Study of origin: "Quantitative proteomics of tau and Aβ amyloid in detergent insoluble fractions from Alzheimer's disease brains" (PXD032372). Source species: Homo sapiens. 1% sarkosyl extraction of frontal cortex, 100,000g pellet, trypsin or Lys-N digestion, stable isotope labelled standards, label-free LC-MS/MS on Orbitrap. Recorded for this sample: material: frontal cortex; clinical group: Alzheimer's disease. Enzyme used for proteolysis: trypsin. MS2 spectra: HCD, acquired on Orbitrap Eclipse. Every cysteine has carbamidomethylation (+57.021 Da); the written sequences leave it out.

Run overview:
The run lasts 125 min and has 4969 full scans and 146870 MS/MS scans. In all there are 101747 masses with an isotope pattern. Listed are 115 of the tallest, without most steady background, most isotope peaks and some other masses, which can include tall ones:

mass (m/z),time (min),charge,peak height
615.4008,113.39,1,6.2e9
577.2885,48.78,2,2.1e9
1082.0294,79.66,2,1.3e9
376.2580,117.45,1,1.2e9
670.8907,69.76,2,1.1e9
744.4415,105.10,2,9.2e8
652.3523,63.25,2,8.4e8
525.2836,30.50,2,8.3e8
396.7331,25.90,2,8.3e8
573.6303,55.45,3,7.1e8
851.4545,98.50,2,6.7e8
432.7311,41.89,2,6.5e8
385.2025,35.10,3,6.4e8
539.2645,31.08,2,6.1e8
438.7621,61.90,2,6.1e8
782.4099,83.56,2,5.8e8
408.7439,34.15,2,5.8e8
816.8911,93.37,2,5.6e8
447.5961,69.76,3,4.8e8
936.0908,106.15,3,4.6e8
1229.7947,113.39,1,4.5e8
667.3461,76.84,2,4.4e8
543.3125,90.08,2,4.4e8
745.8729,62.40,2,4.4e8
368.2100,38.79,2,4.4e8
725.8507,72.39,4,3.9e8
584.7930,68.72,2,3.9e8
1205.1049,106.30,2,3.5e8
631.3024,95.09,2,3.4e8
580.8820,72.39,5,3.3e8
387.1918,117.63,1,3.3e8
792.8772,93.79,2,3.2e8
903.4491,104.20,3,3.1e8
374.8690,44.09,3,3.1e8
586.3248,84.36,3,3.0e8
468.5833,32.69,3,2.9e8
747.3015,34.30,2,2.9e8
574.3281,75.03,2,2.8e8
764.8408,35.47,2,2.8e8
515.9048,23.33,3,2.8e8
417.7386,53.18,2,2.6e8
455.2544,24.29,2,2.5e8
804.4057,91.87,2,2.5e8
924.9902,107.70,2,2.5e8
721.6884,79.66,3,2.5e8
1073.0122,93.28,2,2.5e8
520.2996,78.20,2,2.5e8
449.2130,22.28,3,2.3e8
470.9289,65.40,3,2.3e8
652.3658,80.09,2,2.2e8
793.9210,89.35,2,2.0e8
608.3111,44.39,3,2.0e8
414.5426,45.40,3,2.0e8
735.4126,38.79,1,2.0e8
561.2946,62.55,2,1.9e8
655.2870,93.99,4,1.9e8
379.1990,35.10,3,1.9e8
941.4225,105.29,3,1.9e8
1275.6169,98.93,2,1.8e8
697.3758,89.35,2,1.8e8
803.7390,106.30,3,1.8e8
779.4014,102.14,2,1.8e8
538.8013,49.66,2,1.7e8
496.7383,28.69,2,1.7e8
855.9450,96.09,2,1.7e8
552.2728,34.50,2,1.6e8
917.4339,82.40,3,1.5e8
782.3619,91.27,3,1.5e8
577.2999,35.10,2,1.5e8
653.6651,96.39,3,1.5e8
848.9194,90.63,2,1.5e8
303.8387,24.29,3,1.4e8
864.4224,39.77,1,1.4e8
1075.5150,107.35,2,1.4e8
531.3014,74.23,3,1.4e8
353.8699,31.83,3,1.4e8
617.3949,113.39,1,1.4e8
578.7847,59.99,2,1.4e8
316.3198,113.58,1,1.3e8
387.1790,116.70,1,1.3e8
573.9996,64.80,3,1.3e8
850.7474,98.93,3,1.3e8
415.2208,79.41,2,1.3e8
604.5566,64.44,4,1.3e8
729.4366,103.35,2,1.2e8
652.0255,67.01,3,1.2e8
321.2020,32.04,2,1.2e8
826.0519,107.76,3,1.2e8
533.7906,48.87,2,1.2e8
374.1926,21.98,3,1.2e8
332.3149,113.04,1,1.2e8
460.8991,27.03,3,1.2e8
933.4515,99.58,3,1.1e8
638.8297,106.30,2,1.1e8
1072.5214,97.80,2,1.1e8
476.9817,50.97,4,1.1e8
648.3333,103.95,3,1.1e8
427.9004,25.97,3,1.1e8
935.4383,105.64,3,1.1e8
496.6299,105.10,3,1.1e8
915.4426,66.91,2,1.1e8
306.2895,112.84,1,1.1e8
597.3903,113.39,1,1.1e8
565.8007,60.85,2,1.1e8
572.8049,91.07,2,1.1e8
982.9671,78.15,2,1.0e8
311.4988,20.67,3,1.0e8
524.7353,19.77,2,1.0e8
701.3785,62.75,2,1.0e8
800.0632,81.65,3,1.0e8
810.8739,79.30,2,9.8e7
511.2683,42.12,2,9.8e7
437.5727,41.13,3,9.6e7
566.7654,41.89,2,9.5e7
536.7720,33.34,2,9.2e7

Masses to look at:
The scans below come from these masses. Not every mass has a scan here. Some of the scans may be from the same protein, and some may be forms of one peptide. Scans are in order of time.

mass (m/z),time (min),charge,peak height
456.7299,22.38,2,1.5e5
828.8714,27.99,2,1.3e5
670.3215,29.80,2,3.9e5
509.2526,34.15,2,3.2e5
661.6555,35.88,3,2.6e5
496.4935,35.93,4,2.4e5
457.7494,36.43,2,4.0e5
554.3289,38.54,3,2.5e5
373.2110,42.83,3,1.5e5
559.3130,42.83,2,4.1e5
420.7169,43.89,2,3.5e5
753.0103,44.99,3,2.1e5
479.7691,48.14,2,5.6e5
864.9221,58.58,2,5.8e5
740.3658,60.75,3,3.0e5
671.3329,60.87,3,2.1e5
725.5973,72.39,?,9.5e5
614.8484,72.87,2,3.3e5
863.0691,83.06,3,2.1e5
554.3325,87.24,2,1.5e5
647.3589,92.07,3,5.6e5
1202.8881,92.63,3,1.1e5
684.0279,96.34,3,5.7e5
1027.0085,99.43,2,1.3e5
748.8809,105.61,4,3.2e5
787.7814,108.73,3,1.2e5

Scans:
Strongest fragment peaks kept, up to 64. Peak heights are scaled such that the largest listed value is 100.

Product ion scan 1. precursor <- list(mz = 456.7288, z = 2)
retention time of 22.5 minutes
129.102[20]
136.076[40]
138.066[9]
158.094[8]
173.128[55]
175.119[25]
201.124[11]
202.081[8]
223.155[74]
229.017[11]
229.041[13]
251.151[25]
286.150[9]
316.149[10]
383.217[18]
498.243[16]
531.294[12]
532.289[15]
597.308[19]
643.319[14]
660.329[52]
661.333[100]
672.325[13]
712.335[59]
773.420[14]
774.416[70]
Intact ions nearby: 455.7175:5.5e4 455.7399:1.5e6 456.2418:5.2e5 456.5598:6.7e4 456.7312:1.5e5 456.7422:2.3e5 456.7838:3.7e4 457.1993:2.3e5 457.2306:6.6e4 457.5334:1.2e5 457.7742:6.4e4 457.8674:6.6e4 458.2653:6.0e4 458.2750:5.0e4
Top candidate: SLDVDAHR - high
Protein: Paraneoplastic antigen-like protein 8B (PNMA8B, Q9ULN7)
Annotated peaks:
158.09	y1-NH3
173.13	a2
175.12	y1
201.12	b2
316.15	b3
383.22	y3
498.24	y4
597.31	y5
712.34	y6

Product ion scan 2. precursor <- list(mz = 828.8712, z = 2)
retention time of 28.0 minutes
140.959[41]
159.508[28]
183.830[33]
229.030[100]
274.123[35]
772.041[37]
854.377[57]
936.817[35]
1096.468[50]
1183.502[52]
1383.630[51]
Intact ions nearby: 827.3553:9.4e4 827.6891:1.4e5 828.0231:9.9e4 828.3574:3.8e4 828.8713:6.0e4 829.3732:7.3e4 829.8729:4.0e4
Top candidate: LCSLSNQTESSSSEK - fairly high
Protein: Probable E3 ubiquitin-protein ligase HECTD4 (HECTD4, Q9Y4D8)
Annotated peaks:
274.12	b2
854.38	y8
1096.47	y10
1183.50	y11
1383.63	y13

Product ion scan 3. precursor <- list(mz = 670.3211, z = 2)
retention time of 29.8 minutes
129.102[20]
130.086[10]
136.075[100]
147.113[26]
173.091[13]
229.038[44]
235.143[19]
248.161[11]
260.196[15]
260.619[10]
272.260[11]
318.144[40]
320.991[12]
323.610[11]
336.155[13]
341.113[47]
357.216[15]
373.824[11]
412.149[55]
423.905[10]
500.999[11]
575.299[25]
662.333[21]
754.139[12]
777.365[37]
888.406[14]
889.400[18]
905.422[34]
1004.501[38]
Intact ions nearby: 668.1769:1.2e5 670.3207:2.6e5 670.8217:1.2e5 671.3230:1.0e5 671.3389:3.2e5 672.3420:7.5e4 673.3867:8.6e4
Top candidate: ATYVQDSPTETK - high
Protein: Gamma-aminobutyric acid receptor subunit alpha-3 (GABRA3, P34903)
Annotated peaks:
129.10	y1-H2O
130.09	y1-NH3
136.08	Y immonium
147.11	y1
173.09	b2
248.16	y2
318.14	b3-H2O
336.16	b3
575.30	y5
662.33	y6
777.37	y7
888.41	y8-NH3
905.42	y8
1004.50	y9

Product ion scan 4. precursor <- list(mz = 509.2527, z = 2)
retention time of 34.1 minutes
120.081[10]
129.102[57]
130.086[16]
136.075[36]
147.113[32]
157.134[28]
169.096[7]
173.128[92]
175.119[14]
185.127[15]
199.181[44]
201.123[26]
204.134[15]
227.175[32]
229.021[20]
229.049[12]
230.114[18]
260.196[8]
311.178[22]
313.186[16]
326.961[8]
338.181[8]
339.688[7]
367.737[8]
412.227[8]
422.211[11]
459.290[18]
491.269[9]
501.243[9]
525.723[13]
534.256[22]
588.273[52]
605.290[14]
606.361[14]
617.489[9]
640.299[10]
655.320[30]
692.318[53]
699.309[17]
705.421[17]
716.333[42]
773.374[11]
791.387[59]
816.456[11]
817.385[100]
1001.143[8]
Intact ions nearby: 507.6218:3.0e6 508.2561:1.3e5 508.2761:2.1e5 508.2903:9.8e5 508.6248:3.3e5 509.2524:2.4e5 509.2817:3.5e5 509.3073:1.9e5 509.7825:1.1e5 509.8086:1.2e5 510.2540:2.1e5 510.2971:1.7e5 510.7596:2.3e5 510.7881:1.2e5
Top candidate: SITQSYYR - high
Protein: Ras-related protein Rab-30 (RAB30, Q15771)
Annotated peaks:
136.08	Y immonium
173.13	a2
175.12	y1
201.12	b2
338.18	y2
501.24	y3
588.27	y4
699.31	y5-NH3
716.33	y5
817.39	y6

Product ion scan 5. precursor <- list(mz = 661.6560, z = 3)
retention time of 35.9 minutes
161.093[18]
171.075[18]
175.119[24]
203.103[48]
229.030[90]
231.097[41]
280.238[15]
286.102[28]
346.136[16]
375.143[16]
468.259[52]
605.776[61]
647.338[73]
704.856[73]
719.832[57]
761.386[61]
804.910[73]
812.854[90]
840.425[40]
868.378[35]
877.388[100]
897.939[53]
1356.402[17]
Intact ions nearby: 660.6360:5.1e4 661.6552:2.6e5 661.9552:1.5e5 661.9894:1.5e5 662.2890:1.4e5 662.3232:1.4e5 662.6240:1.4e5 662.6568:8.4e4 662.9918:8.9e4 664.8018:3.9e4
Top candidate: STDASLDSGVDVHEARPAR - fairly high
Protein: Protein FAM171A2 (FAM171A2, A8MVW0)
Annotated peaks:
161.09	a2
171.08	b2-H2O
175.12	y1
286.10	b3-H2O
468.26	y8^2+
647.34	y12^2+
704.86	y13^2+
761.39	y14^2+
804.91	y15^2+
840.43	y16^2+
897.94	y17^2+

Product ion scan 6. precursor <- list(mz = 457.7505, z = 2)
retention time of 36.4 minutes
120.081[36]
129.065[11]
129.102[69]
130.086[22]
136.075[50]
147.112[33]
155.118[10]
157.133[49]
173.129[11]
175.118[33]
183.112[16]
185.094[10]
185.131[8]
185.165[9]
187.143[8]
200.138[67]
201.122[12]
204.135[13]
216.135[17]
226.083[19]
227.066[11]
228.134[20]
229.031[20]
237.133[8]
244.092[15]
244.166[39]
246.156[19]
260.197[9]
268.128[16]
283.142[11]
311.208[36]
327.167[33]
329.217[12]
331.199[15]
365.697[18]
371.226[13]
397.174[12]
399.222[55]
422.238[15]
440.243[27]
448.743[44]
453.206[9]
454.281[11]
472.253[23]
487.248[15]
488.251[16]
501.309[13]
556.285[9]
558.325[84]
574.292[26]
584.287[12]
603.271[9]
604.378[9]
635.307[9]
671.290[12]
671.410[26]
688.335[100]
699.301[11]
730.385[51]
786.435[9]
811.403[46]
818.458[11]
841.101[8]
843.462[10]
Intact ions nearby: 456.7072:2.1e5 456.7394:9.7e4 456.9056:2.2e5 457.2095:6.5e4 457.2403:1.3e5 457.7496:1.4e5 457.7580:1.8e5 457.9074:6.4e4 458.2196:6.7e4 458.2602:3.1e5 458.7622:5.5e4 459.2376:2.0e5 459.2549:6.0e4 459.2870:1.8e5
Top candidate: QDIGGLSPK - high
Protein: Gamma-aminobutyric acid receptor subunit alpha-3 (GABRA3, P34903)
Annotated peaks:
129.10	y1-H2O
130.09	y1-NH3
147.11	y1
226.08	b2-H2O
227.07	b2-NH3
228.13	int. IGG
244.09	b2
244.17	y2
331.20	y3
397.17	b4-NH3
448.74	p-H2O^2+
453.21	b5-H2O
501.31	y5
558.33	y6
671.41	y7
786.44	y8

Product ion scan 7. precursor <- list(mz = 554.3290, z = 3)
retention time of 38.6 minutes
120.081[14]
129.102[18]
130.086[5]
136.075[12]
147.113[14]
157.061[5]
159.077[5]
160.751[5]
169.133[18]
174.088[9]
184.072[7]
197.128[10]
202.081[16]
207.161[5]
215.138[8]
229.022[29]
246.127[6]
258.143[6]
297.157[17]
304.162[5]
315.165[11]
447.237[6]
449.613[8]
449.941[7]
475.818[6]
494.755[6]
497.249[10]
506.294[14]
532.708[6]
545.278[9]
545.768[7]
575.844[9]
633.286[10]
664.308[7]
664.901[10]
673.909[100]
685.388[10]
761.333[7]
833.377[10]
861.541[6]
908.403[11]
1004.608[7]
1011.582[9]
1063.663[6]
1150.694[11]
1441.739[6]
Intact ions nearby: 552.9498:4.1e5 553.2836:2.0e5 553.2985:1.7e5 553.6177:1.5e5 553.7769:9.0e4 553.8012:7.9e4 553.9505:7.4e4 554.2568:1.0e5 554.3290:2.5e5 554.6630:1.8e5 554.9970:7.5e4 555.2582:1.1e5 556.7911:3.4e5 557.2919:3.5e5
Top candidate: NSIPVSPVRPKPIEK - fairly high
Protein: SH3 and PX domain-containing protein 2A (SH3PXD2A, Q5TCZ1)
Annotated peaks:
129.10	y1-H2O
130.09	y1-NH3
147.11	y1
169.13	int. PV-CO
174.09	a2
184.07	b2-H2O
197.13	int. PV
202.08	b2
258.14	y2-H2O
297.16	b3-H2O
315.17	b3
575.84	y10^2+
664.90	y12-H2O^2+
673.91	y12^2+
1063.66	y9
1150.69	y10

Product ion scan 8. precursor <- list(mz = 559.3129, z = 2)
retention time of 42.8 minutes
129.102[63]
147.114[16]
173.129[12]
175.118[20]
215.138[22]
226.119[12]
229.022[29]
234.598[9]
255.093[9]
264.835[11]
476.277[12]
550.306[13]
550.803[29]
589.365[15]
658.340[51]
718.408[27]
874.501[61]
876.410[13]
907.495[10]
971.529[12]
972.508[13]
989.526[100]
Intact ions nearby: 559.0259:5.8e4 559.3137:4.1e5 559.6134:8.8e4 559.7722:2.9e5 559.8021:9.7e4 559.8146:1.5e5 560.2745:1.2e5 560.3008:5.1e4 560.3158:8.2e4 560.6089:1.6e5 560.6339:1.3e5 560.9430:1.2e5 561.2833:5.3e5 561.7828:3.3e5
Top candidate: KDRIESLEK - high
Protein: Cell division cycle 5-like protein (CDC5L, Q99459)
Annotated peaks:
129.10	y1-H2O
147.11	y1
226.12	b2-H2O
476.28	y4
550.31	p-H2O^2+
550.80	p-NH3^2+
718.41	y6
874.50	y7
971.53	b8
972.51	y8-NH3
989.53	y8

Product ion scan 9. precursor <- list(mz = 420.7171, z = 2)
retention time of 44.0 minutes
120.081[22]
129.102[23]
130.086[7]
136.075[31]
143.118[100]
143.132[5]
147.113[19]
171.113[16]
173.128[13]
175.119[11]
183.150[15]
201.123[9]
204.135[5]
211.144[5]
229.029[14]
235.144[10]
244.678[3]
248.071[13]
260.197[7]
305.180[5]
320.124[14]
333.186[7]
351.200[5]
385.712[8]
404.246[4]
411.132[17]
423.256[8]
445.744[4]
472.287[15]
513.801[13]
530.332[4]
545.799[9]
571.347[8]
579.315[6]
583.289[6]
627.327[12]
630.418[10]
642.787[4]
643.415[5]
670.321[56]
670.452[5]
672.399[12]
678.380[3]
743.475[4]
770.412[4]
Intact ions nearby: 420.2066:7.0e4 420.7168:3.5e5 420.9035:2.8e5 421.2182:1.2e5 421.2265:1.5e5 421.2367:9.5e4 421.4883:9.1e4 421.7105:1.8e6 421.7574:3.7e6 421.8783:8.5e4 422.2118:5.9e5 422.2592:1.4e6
Top candidate: GISCYLK - high
Protein: Double C2-like domain-containing protein alpha (DOC2A, Q14183)
Annotated peaks:
129.10	y1-H2O
130.09	y1-NH3
136.08	Y immonium
143.12	a2
147.11	y1
171.11	b2
173.13	int. IS-CO
201.12	int. IS
248.07	int. SC
260.20	y2
411.13	int. SCY
423.26	y3
583.29	y4
670.32	y5

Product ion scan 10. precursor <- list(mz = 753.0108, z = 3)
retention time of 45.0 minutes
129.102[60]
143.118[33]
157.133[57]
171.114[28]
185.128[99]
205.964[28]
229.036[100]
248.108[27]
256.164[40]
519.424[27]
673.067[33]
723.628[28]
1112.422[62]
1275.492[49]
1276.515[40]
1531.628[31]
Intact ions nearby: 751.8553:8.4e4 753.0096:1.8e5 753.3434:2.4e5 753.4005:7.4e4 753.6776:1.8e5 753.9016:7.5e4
Top candidate: IAAVATAQQQYDSDTSCHYK - fairly high
Protein: Probable E3 ubiquitin-protein ligase HECTD4 (HECTD4, Q9Y4D8)
Annotated peaks:
129.10	y1-H2O
143.12	int. AV-CO
157.13	a2
171.11	int. AV
185.13	b2
256.16	b3
1112.42	y9
1275.49	y10
1531.63	y12

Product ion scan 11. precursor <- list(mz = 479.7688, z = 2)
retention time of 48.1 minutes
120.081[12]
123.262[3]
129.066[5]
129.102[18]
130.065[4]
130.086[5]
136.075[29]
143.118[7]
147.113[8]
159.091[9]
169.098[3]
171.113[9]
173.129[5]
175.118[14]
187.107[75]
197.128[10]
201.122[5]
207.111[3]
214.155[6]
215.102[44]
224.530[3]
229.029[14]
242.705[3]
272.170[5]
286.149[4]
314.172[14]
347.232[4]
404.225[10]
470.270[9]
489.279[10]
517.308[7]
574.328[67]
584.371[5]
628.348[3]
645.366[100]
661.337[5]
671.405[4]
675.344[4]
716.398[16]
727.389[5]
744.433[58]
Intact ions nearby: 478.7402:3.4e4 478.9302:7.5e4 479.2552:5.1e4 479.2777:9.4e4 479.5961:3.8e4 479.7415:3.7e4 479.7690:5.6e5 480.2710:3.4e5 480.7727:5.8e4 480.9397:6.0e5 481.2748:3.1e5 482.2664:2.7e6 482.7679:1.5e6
Top candidate: DVVAGLTQR - high
Protein: Rho guanine nucleotide exchange factor 11 (ARHGEF11, O15085)
Annotated peaks:
129.07	int. AG
143.12	int. VA-CO
171.11	int. VA
175.12	y1
187.11	a2
215.10	b2
286.15	y2-NH3
314.17	b3
404.23	y3
517.31	y4
574.33	y5
645.37	y6
744.43	y7

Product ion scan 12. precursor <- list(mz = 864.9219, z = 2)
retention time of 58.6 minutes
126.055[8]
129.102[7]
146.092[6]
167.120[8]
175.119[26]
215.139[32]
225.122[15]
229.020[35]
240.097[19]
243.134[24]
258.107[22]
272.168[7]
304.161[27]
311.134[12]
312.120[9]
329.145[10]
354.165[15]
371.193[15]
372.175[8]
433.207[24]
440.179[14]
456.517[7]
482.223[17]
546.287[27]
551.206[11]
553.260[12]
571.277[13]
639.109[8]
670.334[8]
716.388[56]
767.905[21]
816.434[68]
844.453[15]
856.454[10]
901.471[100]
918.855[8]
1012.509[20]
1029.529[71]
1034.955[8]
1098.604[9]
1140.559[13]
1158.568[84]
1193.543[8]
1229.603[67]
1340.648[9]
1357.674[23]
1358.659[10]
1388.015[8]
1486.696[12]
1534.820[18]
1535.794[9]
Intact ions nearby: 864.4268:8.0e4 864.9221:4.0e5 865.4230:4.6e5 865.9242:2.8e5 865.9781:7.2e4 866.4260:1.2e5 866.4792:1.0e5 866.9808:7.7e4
Top candidate: ELEQAEQGQGLLEER - high
Protein: Double C2-like domain-containing protein alpha (DOC2A, Q14183)
Annotated peaks:
175.12	y1
215.14	a2
225.12	b2-H2O
240.10	int. EQ-H2O
243.13	b2
258.11	int. EQ
304.16	y2
311.13	int. EQA-H2O
329.15	int. EQA
354.17	b3-H2O
371.19	int. LEQ
372.18	b3
433.21	y3
482.22	b4-H2O
546.29	y4
553.26	b5-H2O
571.28	b5
670.33	y12-H2O^2+
716.39	y6
844.45	y7
901.47	y8
1012.51	y9-NH3
1029.53	y9
1140.56	y10-H2O
1158.57	y10
1229.60	y11
1340.65	y12-NH3
1357.67	y12
1486.70	y13

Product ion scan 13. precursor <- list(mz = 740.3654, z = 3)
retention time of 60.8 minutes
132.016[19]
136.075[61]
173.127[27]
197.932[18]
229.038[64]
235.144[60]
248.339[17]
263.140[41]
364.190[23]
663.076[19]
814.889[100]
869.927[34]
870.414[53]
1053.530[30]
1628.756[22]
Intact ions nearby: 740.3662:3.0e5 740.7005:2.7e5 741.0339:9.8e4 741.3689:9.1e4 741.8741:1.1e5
Top candidate: YVTVQPYTSQSKDEIGFEK - low
Protein: SH3 and PX domain-containing protein 2A (SH3PXD2A, Q5TCZ1), if the peptide is right
Annotated peaks:
136.08	Y immonium
235.14	a2
263.14	b2
364.19	b3
814.89	y14^2+
869.93	y15-H2O^2+
870.41	b15^2+
1628.76	y14

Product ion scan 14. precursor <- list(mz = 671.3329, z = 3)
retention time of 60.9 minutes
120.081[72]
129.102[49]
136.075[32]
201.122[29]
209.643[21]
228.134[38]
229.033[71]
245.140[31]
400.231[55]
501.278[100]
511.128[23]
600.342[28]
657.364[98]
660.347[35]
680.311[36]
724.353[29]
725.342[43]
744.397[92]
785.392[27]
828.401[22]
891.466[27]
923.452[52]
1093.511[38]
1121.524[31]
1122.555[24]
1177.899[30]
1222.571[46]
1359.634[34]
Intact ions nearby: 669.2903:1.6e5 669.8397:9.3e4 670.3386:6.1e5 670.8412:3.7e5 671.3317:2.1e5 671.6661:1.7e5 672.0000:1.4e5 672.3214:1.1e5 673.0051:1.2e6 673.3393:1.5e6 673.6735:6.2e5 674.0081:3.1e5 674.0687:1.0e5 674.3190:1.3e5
Top candidate: GGLNTPLHESDFSGVTPQR - high
Protein: Cell division cycle 5-like protein (CDC5L, Q99459)
Annotated peaks:
120.08	F immonium
201.12	int. VT
228.13	b3
400.23	y3
501.28	y4
600.34	y5
657.36	y6
680.31	y12^2+
744.40	y7
785.39	y14^2+
891.47	y8
1093.51	y10
1121.52	b11
1222.57	y11
1359.63	y12

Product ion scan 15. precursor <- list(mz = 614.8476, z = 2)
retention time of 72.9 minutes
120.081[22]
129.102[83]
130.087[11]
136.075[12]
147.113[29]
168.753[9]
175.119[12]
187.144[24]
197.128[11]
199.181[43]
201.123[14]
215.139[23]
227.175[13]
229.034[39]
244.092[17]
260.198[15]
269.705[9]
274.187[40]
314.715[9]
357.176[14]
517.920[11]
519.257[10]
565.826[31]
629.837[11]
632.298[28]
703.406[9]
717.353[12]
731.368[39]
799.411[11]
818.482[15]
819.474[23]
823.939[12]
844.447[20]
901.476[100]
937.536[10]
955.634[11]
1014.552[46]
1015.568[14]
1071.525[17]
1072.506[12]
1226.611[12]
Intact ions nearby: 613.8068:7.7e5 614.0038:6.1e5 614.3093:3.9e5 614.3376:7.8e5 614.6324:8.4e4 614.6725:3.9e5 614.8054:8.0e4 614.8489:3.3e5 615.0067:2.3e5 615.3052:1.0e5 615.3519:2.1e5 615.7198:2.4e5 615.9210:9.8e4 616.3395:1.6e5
Top candidate: LTLGLVNEDVR - high
Protein: Guanine nucleotide exchange protein SMCR8 (SMCR8, Q8TEV9)
Annotated peaks:
175.12	y1
187.14	a2
197.13	b2-H2O
215.14	b2
274.19	y2
357.18	y6-H2O^2+
632.30	y5
731.37	y6
844.45	y7
901.48	y8
1014.55	y9

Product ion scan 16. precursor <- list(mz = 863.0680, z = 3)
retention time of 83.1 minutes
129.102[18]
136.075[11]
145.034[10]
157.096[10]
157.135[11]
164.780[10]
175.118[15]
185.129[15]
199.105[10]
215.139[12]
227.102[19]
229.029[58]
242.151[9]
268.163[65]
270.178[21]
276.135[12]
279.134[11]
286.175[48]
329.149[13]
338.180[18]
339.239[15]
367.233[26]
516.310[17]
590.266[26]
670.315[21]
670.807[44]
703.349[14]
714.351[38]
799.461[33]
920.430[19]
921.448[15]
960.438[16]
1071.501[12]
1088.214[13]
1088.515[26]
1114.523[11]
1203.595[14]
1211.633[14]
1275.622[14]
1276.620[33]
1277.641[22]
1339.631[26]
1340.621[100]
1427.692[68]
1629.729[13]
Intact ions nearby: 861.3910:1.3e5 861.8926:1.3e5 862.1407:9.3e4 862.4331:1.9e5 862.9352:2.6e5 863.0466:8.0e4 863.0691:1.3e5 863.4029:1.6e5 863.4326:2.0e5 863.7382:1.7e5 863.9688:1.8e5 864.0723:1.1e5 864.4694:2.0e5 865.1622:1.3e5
Top candidate: GVLCEAQEAAMPEIQEQIHDYR - fairly high
Protein: Rho guanine nucleotide exchange factor 11 (ARHGEF11, O15085)
Annotated peaks:
129.10	a2
136.08	Y immonium
157.10	b2
175.12	y1
270.18	b3
338.18	y2
590.27	y4
703.35	y5
714.35	y11^2+
960.44	y7
1071.50	y8-NH3
1088.52	y8
1427.69	y11

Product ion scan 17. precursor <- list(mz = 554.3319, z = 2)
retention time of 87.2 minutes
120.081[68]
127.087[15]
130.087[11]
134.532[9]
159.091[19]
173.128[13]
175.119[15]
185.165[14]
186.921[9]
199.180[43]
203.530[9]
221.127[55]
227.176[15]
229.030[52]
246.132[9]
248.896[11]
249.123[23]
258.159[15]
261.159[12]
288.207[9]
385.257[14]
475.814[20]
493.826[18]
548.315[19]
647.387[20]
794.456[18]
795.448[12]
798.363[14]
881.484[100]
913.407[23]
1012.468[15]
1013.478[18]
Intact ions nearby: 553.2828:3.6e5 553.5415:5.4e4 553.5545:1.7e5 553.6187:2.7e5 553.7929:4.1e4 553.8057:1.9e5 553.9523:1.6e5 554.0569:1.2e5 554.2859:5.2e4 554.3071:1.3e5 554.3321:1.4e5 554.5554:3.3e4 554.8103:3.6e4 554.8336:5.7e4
Top candidate: ILSFVYPIR - high
Protein: Long-chain fatty acid transport protein 4 (SLC27A4, Q6P1M0)
Annotated peaks:
120.08	F immonium
175.12	y1
199.18	a2
227.18	b2
288.21	y2
385.26	y3
548.32	y4
647.39	y5
794.46	y6
881.48	y7

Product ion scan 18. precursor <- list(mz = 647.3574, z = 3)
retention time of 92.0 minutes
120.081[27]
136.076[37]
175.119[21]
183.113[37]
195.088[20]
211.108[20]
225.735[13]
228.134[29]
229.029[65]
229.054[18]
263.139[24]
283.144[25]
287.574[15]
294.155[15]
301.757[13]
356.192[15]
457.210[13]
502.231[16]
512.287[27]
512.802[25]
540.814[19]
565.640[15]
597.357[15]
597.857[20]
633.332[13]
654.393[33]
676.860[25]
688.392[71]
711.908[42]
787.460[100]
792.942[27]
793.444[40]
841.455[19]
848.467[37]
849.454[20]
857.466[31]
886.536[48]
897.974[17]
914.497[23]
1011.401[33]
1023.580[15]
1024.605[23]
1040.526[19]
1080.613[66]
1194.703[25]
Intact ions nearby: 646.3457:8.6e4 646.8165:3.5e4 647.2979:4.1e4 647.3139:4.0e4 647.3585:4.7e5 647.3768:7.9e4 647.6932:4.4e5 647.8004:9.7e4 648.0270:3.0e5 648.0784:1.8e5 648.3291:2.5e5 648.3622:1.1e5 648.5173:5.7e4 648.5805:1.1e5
Top candidate: LNQYDLLGHVVGTEIIR - high
Protein: Gamma-aminobutyric acid receptor subunit alpha-3 (GABRA3, P34903)
Annotated peaks:
136.08	Y immonium
175.12	y1
195.09	int. GH
211.11	b2-NH3
228.13	b2
294.16	int. GHV
356.19	b3
502.23	b4-NH3
540.81	y10^2+
597.36	y11^2+
597.86	y11^2+ isotope
688.39	y6
787.46	y7
792.94	y14^2+
793.44	y14^2+ isotope
848.47	y15-NH3^2+
886.54	y8
1023.58	y9
1080.61	y10

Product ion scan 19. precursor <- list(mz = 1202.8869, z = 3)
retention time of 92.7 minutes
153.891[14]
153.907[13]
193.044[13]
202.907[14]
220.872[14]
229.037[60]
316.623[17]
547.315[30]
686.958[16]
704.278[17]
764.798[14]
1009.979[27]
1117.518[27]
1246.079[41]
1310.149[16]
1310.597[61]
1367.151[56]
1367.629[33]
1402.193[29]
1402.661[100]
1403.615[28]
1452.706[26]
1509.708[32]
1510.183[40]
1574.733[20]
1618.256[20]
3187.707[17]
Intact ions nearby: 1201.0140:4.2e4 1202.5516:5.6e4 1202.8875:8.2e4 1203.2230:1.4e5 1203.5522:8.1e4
Top candidate: VGESSEDVALEEETIYEN[Deamidated]EGFRPYAEDTLSAR - low
Protein: SH3 and PX domain-containing protein 2A (SH3PXD2A, Q5TCZ1), if the peptide is right
Annotated peaks:
704.28	b7
1246.08	y21^2+
1310.60	y22^2+
1367.15	y23^2+
1402.66	y24^2+
1509.71	y26^2+

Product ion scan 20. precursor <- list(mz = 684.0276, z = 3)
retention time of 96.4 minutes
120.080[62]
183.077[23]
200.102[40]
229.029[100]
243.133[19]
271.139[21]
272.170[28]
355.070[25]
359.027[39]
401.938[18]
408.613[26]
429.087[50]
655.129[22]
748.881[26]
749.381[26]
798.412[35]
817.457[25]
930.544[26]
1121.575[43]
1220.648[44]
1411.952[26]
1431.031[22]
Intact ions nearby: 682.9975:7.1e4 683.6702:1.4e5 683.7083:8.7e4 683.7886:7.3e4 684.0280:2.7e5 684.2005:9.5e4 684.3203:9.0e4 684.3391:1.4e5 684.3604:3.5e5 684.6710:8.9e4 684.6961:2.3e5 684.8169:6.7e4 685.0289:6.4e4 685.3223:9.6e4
Top candidate: AQAALVEFVEDVNHAAIPR - fairly high
Protein: Paraneoplastic antigen-like protein 8B (PNMA8B, Q9ULN7)
Annotated peaks:
120.08	F immonium
183.08	b2-NH3
200.10	b2
271.14	b3
272.17	y2
748.88	y13^2+
749.38	y13^2+ isotope
798.41	y14^2+
1121.58	y10
1220.65	y11

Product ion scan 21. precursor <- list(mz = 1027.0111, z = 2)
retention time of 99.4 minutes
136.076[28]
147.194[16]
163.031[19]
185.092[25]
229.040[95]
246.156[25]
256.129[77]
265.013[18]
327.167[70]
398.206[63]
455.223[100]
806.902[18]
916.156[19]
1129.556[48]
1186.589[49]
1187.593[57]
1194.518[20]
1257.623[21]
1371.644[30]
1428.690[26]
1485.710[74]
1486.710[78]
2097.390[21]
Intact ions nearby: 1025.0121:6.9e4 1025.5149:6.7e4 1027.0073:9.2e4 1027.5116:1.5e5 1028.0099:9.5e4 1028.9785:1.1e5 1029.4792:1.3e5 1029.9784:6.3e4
Top candidate: [Acetyl]-AAAAAGLGGGGAGPGPEAGDFLAR - high
Protein: 40-kDa huntingtin-associated protein (F8A1, P23610)
Annotated peaks:
185.09	b2
246.16	y2
256.13	b3
327.17	b4
398.21	b5
455.22	b6
1129.56	y11
1186.59	y12
1187.59	y12 isotope
1257.62	y13
1428.69	y16
1485.71	y17
1486.71	y17 isotope

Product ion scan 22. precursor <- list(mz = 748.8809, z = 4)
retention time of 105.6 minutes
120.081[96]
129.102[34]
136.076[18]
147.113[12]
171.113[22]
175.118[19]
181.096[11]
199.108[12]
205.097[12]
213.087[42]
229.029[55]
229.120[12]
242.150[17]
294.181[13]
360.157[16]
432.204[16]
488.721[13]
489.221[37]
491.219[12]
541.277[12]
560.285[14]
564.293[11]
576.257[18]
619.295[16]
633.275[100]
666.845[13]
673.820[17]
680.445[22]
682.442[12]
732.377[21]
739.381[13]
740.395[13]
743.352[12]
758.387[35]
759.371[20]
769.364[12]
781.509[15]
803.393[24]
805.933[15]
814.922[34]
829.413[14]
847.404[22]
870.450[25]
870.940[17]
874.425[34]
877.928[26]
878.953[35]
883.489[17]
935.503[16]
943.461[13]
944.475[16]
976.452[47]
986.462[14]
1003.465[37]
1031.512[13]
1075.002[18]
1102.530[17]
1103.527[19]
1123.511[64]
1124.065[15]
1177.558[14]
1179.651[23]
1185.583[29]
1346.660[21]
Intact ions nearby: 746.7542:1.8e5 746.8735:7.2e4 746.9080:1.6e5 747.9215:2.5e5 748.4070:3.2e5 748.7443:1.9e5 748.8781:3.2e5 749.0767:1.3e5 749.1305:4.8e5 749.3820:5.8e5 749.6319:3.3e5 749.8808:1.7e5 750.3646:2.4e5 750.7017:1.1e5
Top candidate: HPAGQQLDEFLQLAVDKVEAGLGSGPCR - high
Protein: MMS19 nucleotide excision repair protein homolog (MMS19, Q96T76)
Annotated peaks:
120.08	F immonium
171.11	int. AV
175.12	y1
229.12	int. LD
242.15	int. QL
432.20	y3
488.72	b9^2+
489.22	y4
576.26	y5
619.30	b6
633.28	y6
673.82	b12-H2O^2+
732.38	b7
739.38	b13^2+
758.39	y15^2+
803.39	y8
805.93	y16-H2O^2+
814.92	y16^2+
847.40	b8
870.45	y17-NH3^2+
874.43	y9
878.95	y17^2+
935.50	y18^2+
976.45	b9
1003.47	y10
1102.53	y11
1103.53	y11 isotope
1123.51	b10
1124.07	b21^2+
1346.66	b12-H2O

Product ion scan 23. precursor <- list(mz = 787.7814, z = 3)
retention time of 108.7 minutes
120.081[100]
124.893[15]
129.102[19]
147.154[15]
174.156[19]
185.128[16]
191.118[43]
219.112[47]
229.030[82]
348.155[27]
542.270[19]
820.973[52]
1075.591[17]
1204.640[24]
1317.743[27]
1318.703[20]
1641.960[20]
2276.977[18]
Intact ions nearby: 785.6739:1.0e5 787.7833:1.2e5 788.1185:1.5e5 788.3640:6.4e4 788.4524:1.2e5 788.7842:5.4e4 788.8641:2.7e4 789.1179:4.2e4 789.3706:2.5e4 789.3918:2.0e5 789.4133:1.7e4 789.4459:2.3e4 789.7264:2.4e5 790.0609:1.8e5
Top candidate: FAEFLLPLLIEKVDSEVLSAK - fairly high
Protein: MMS19 nucleotide excision repair protein homolog (MMS19, Q96T76)
Annotated peaks:
120.08	F immonium
129.10	y1-H2O
191.12	a2
219.11	b2
348.16	b3
820.97	y15^2+
1075.59	y10
1204.64	y11

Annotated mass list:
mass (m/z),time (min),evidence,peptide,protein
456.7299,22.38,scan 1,SLDVDAHR,PNMA8B
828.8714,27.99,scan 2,LCSLSNQTESSSSEK,HECTD4
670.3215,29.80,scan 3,ATYVQDSPTETK,GABRA3
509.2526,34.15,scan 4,SITQSYYR,RAB30
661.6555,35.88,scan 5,STDASLDSGVDVHEARPAR,FAM171A2
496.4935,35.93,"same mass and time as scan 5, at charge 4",STDASLDSGVDVHEARPAR,FAM171A2
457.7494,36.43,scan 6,QDIGGLSPK,GABRA3
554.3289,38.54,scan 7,NSIPVSPVRPKPIEK,SH3PXD2A
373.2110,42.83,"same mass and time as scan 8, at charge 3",KDRIESLEK,CDC5L
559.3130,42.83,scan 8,KDRIESLEK,CDC5L
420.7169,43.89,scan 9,GISCYLK,DOC2A
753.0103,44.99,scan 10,IAAVATAQQQYDSDTSCHYK,HECTD4
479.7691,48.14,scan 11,DVVAGLTQR,ARHGEF11
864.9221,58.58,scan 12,ELEQAEQGQGLLEER,DOC2A
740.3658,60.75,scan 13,YVTVQPYTSQSKDEIGFEK (uncertain),"SH3PXD2A, if the peptide is right"
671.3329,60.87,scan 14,GGLNTPLHESDFSGVTPQR,CDC5L
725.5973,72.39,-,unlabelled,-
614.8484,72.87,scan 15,LTLGLVNEDVR,SMCR8
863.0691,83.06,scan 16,GVLCEAQEAAMPEIQEQIHDYR,ARHGEF11
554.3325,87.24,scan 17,ILSFVYPIR,SLC27A4
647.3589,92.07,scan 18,LNQYDLLGHVVGTEIIR,GABRA3
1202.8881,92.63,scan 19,VGESSEDVALEEETIYEN[Deamidated]EGFRPYAEDTLSAR (only a guess),"SH3PXD2A, if the peptide is right"
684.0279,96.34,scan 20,AQAALVEFVEDVNHAAIPR,PNMA8B
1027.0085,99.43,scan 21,[Acetyl]-AAAAAGLGGGGAGPGPEAGDFLAR,F8A1
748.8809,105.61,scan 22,HPAGQQLDEFLQLAVDKVEAGLGSGPCR,MMS19
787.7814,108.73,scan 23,FAEFLLPLLIEKVDSEVLSAK,MMS19

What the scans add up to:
- Scans 1 and 20: 2 peptides of Paraneoplastic antigen-like protein 8B (PNMA8B, Q9ULN7). These scans cover residues 12-19 and 62-80 of its 635 residues.
- Scans 2 and 10: 2 peptides of Probable E3 ubiquitin-protein ligase HECTD4 (HECTD4, Q9Y4D8). These scans cover residues 1298-1312 and 2192-2211 of its 3996 residues.
- Scans 3, 6 and 18: 3 peptides of Gamma-aminobutyric acid receptor subunit alpha-3 (GABRA3, P34903). These scans cover residues 43-51, 240-256 and 436-447 of its 492 residues.
- Scans 8 and 14: 2 peptides of Cell division cycle 5-like protein (CDC5L, Q99459). These scans cover residues 381-399 and 686-694 of its 802 residues.
- Scans 9 and 12: 2 peptides of Double C2-like domain-containing protein alpha (DOC2A, Q14183). These scans cover residues 231-252 of its 400 residues.
- Scans 11 and 16: 2 peptides of Rho guanine nucleotide exchange factor 11 (ARHGEF11, O15085). These scans cover residues 399-420 and 723-731 of its 1522 residues.
- Scans 22 and 23: 2 peptides of MMS19 nucleotide excision repair protein homolog (MMS19, Q96T76). These scans cover residues 255-275 and 768-795 of its 1030 residues.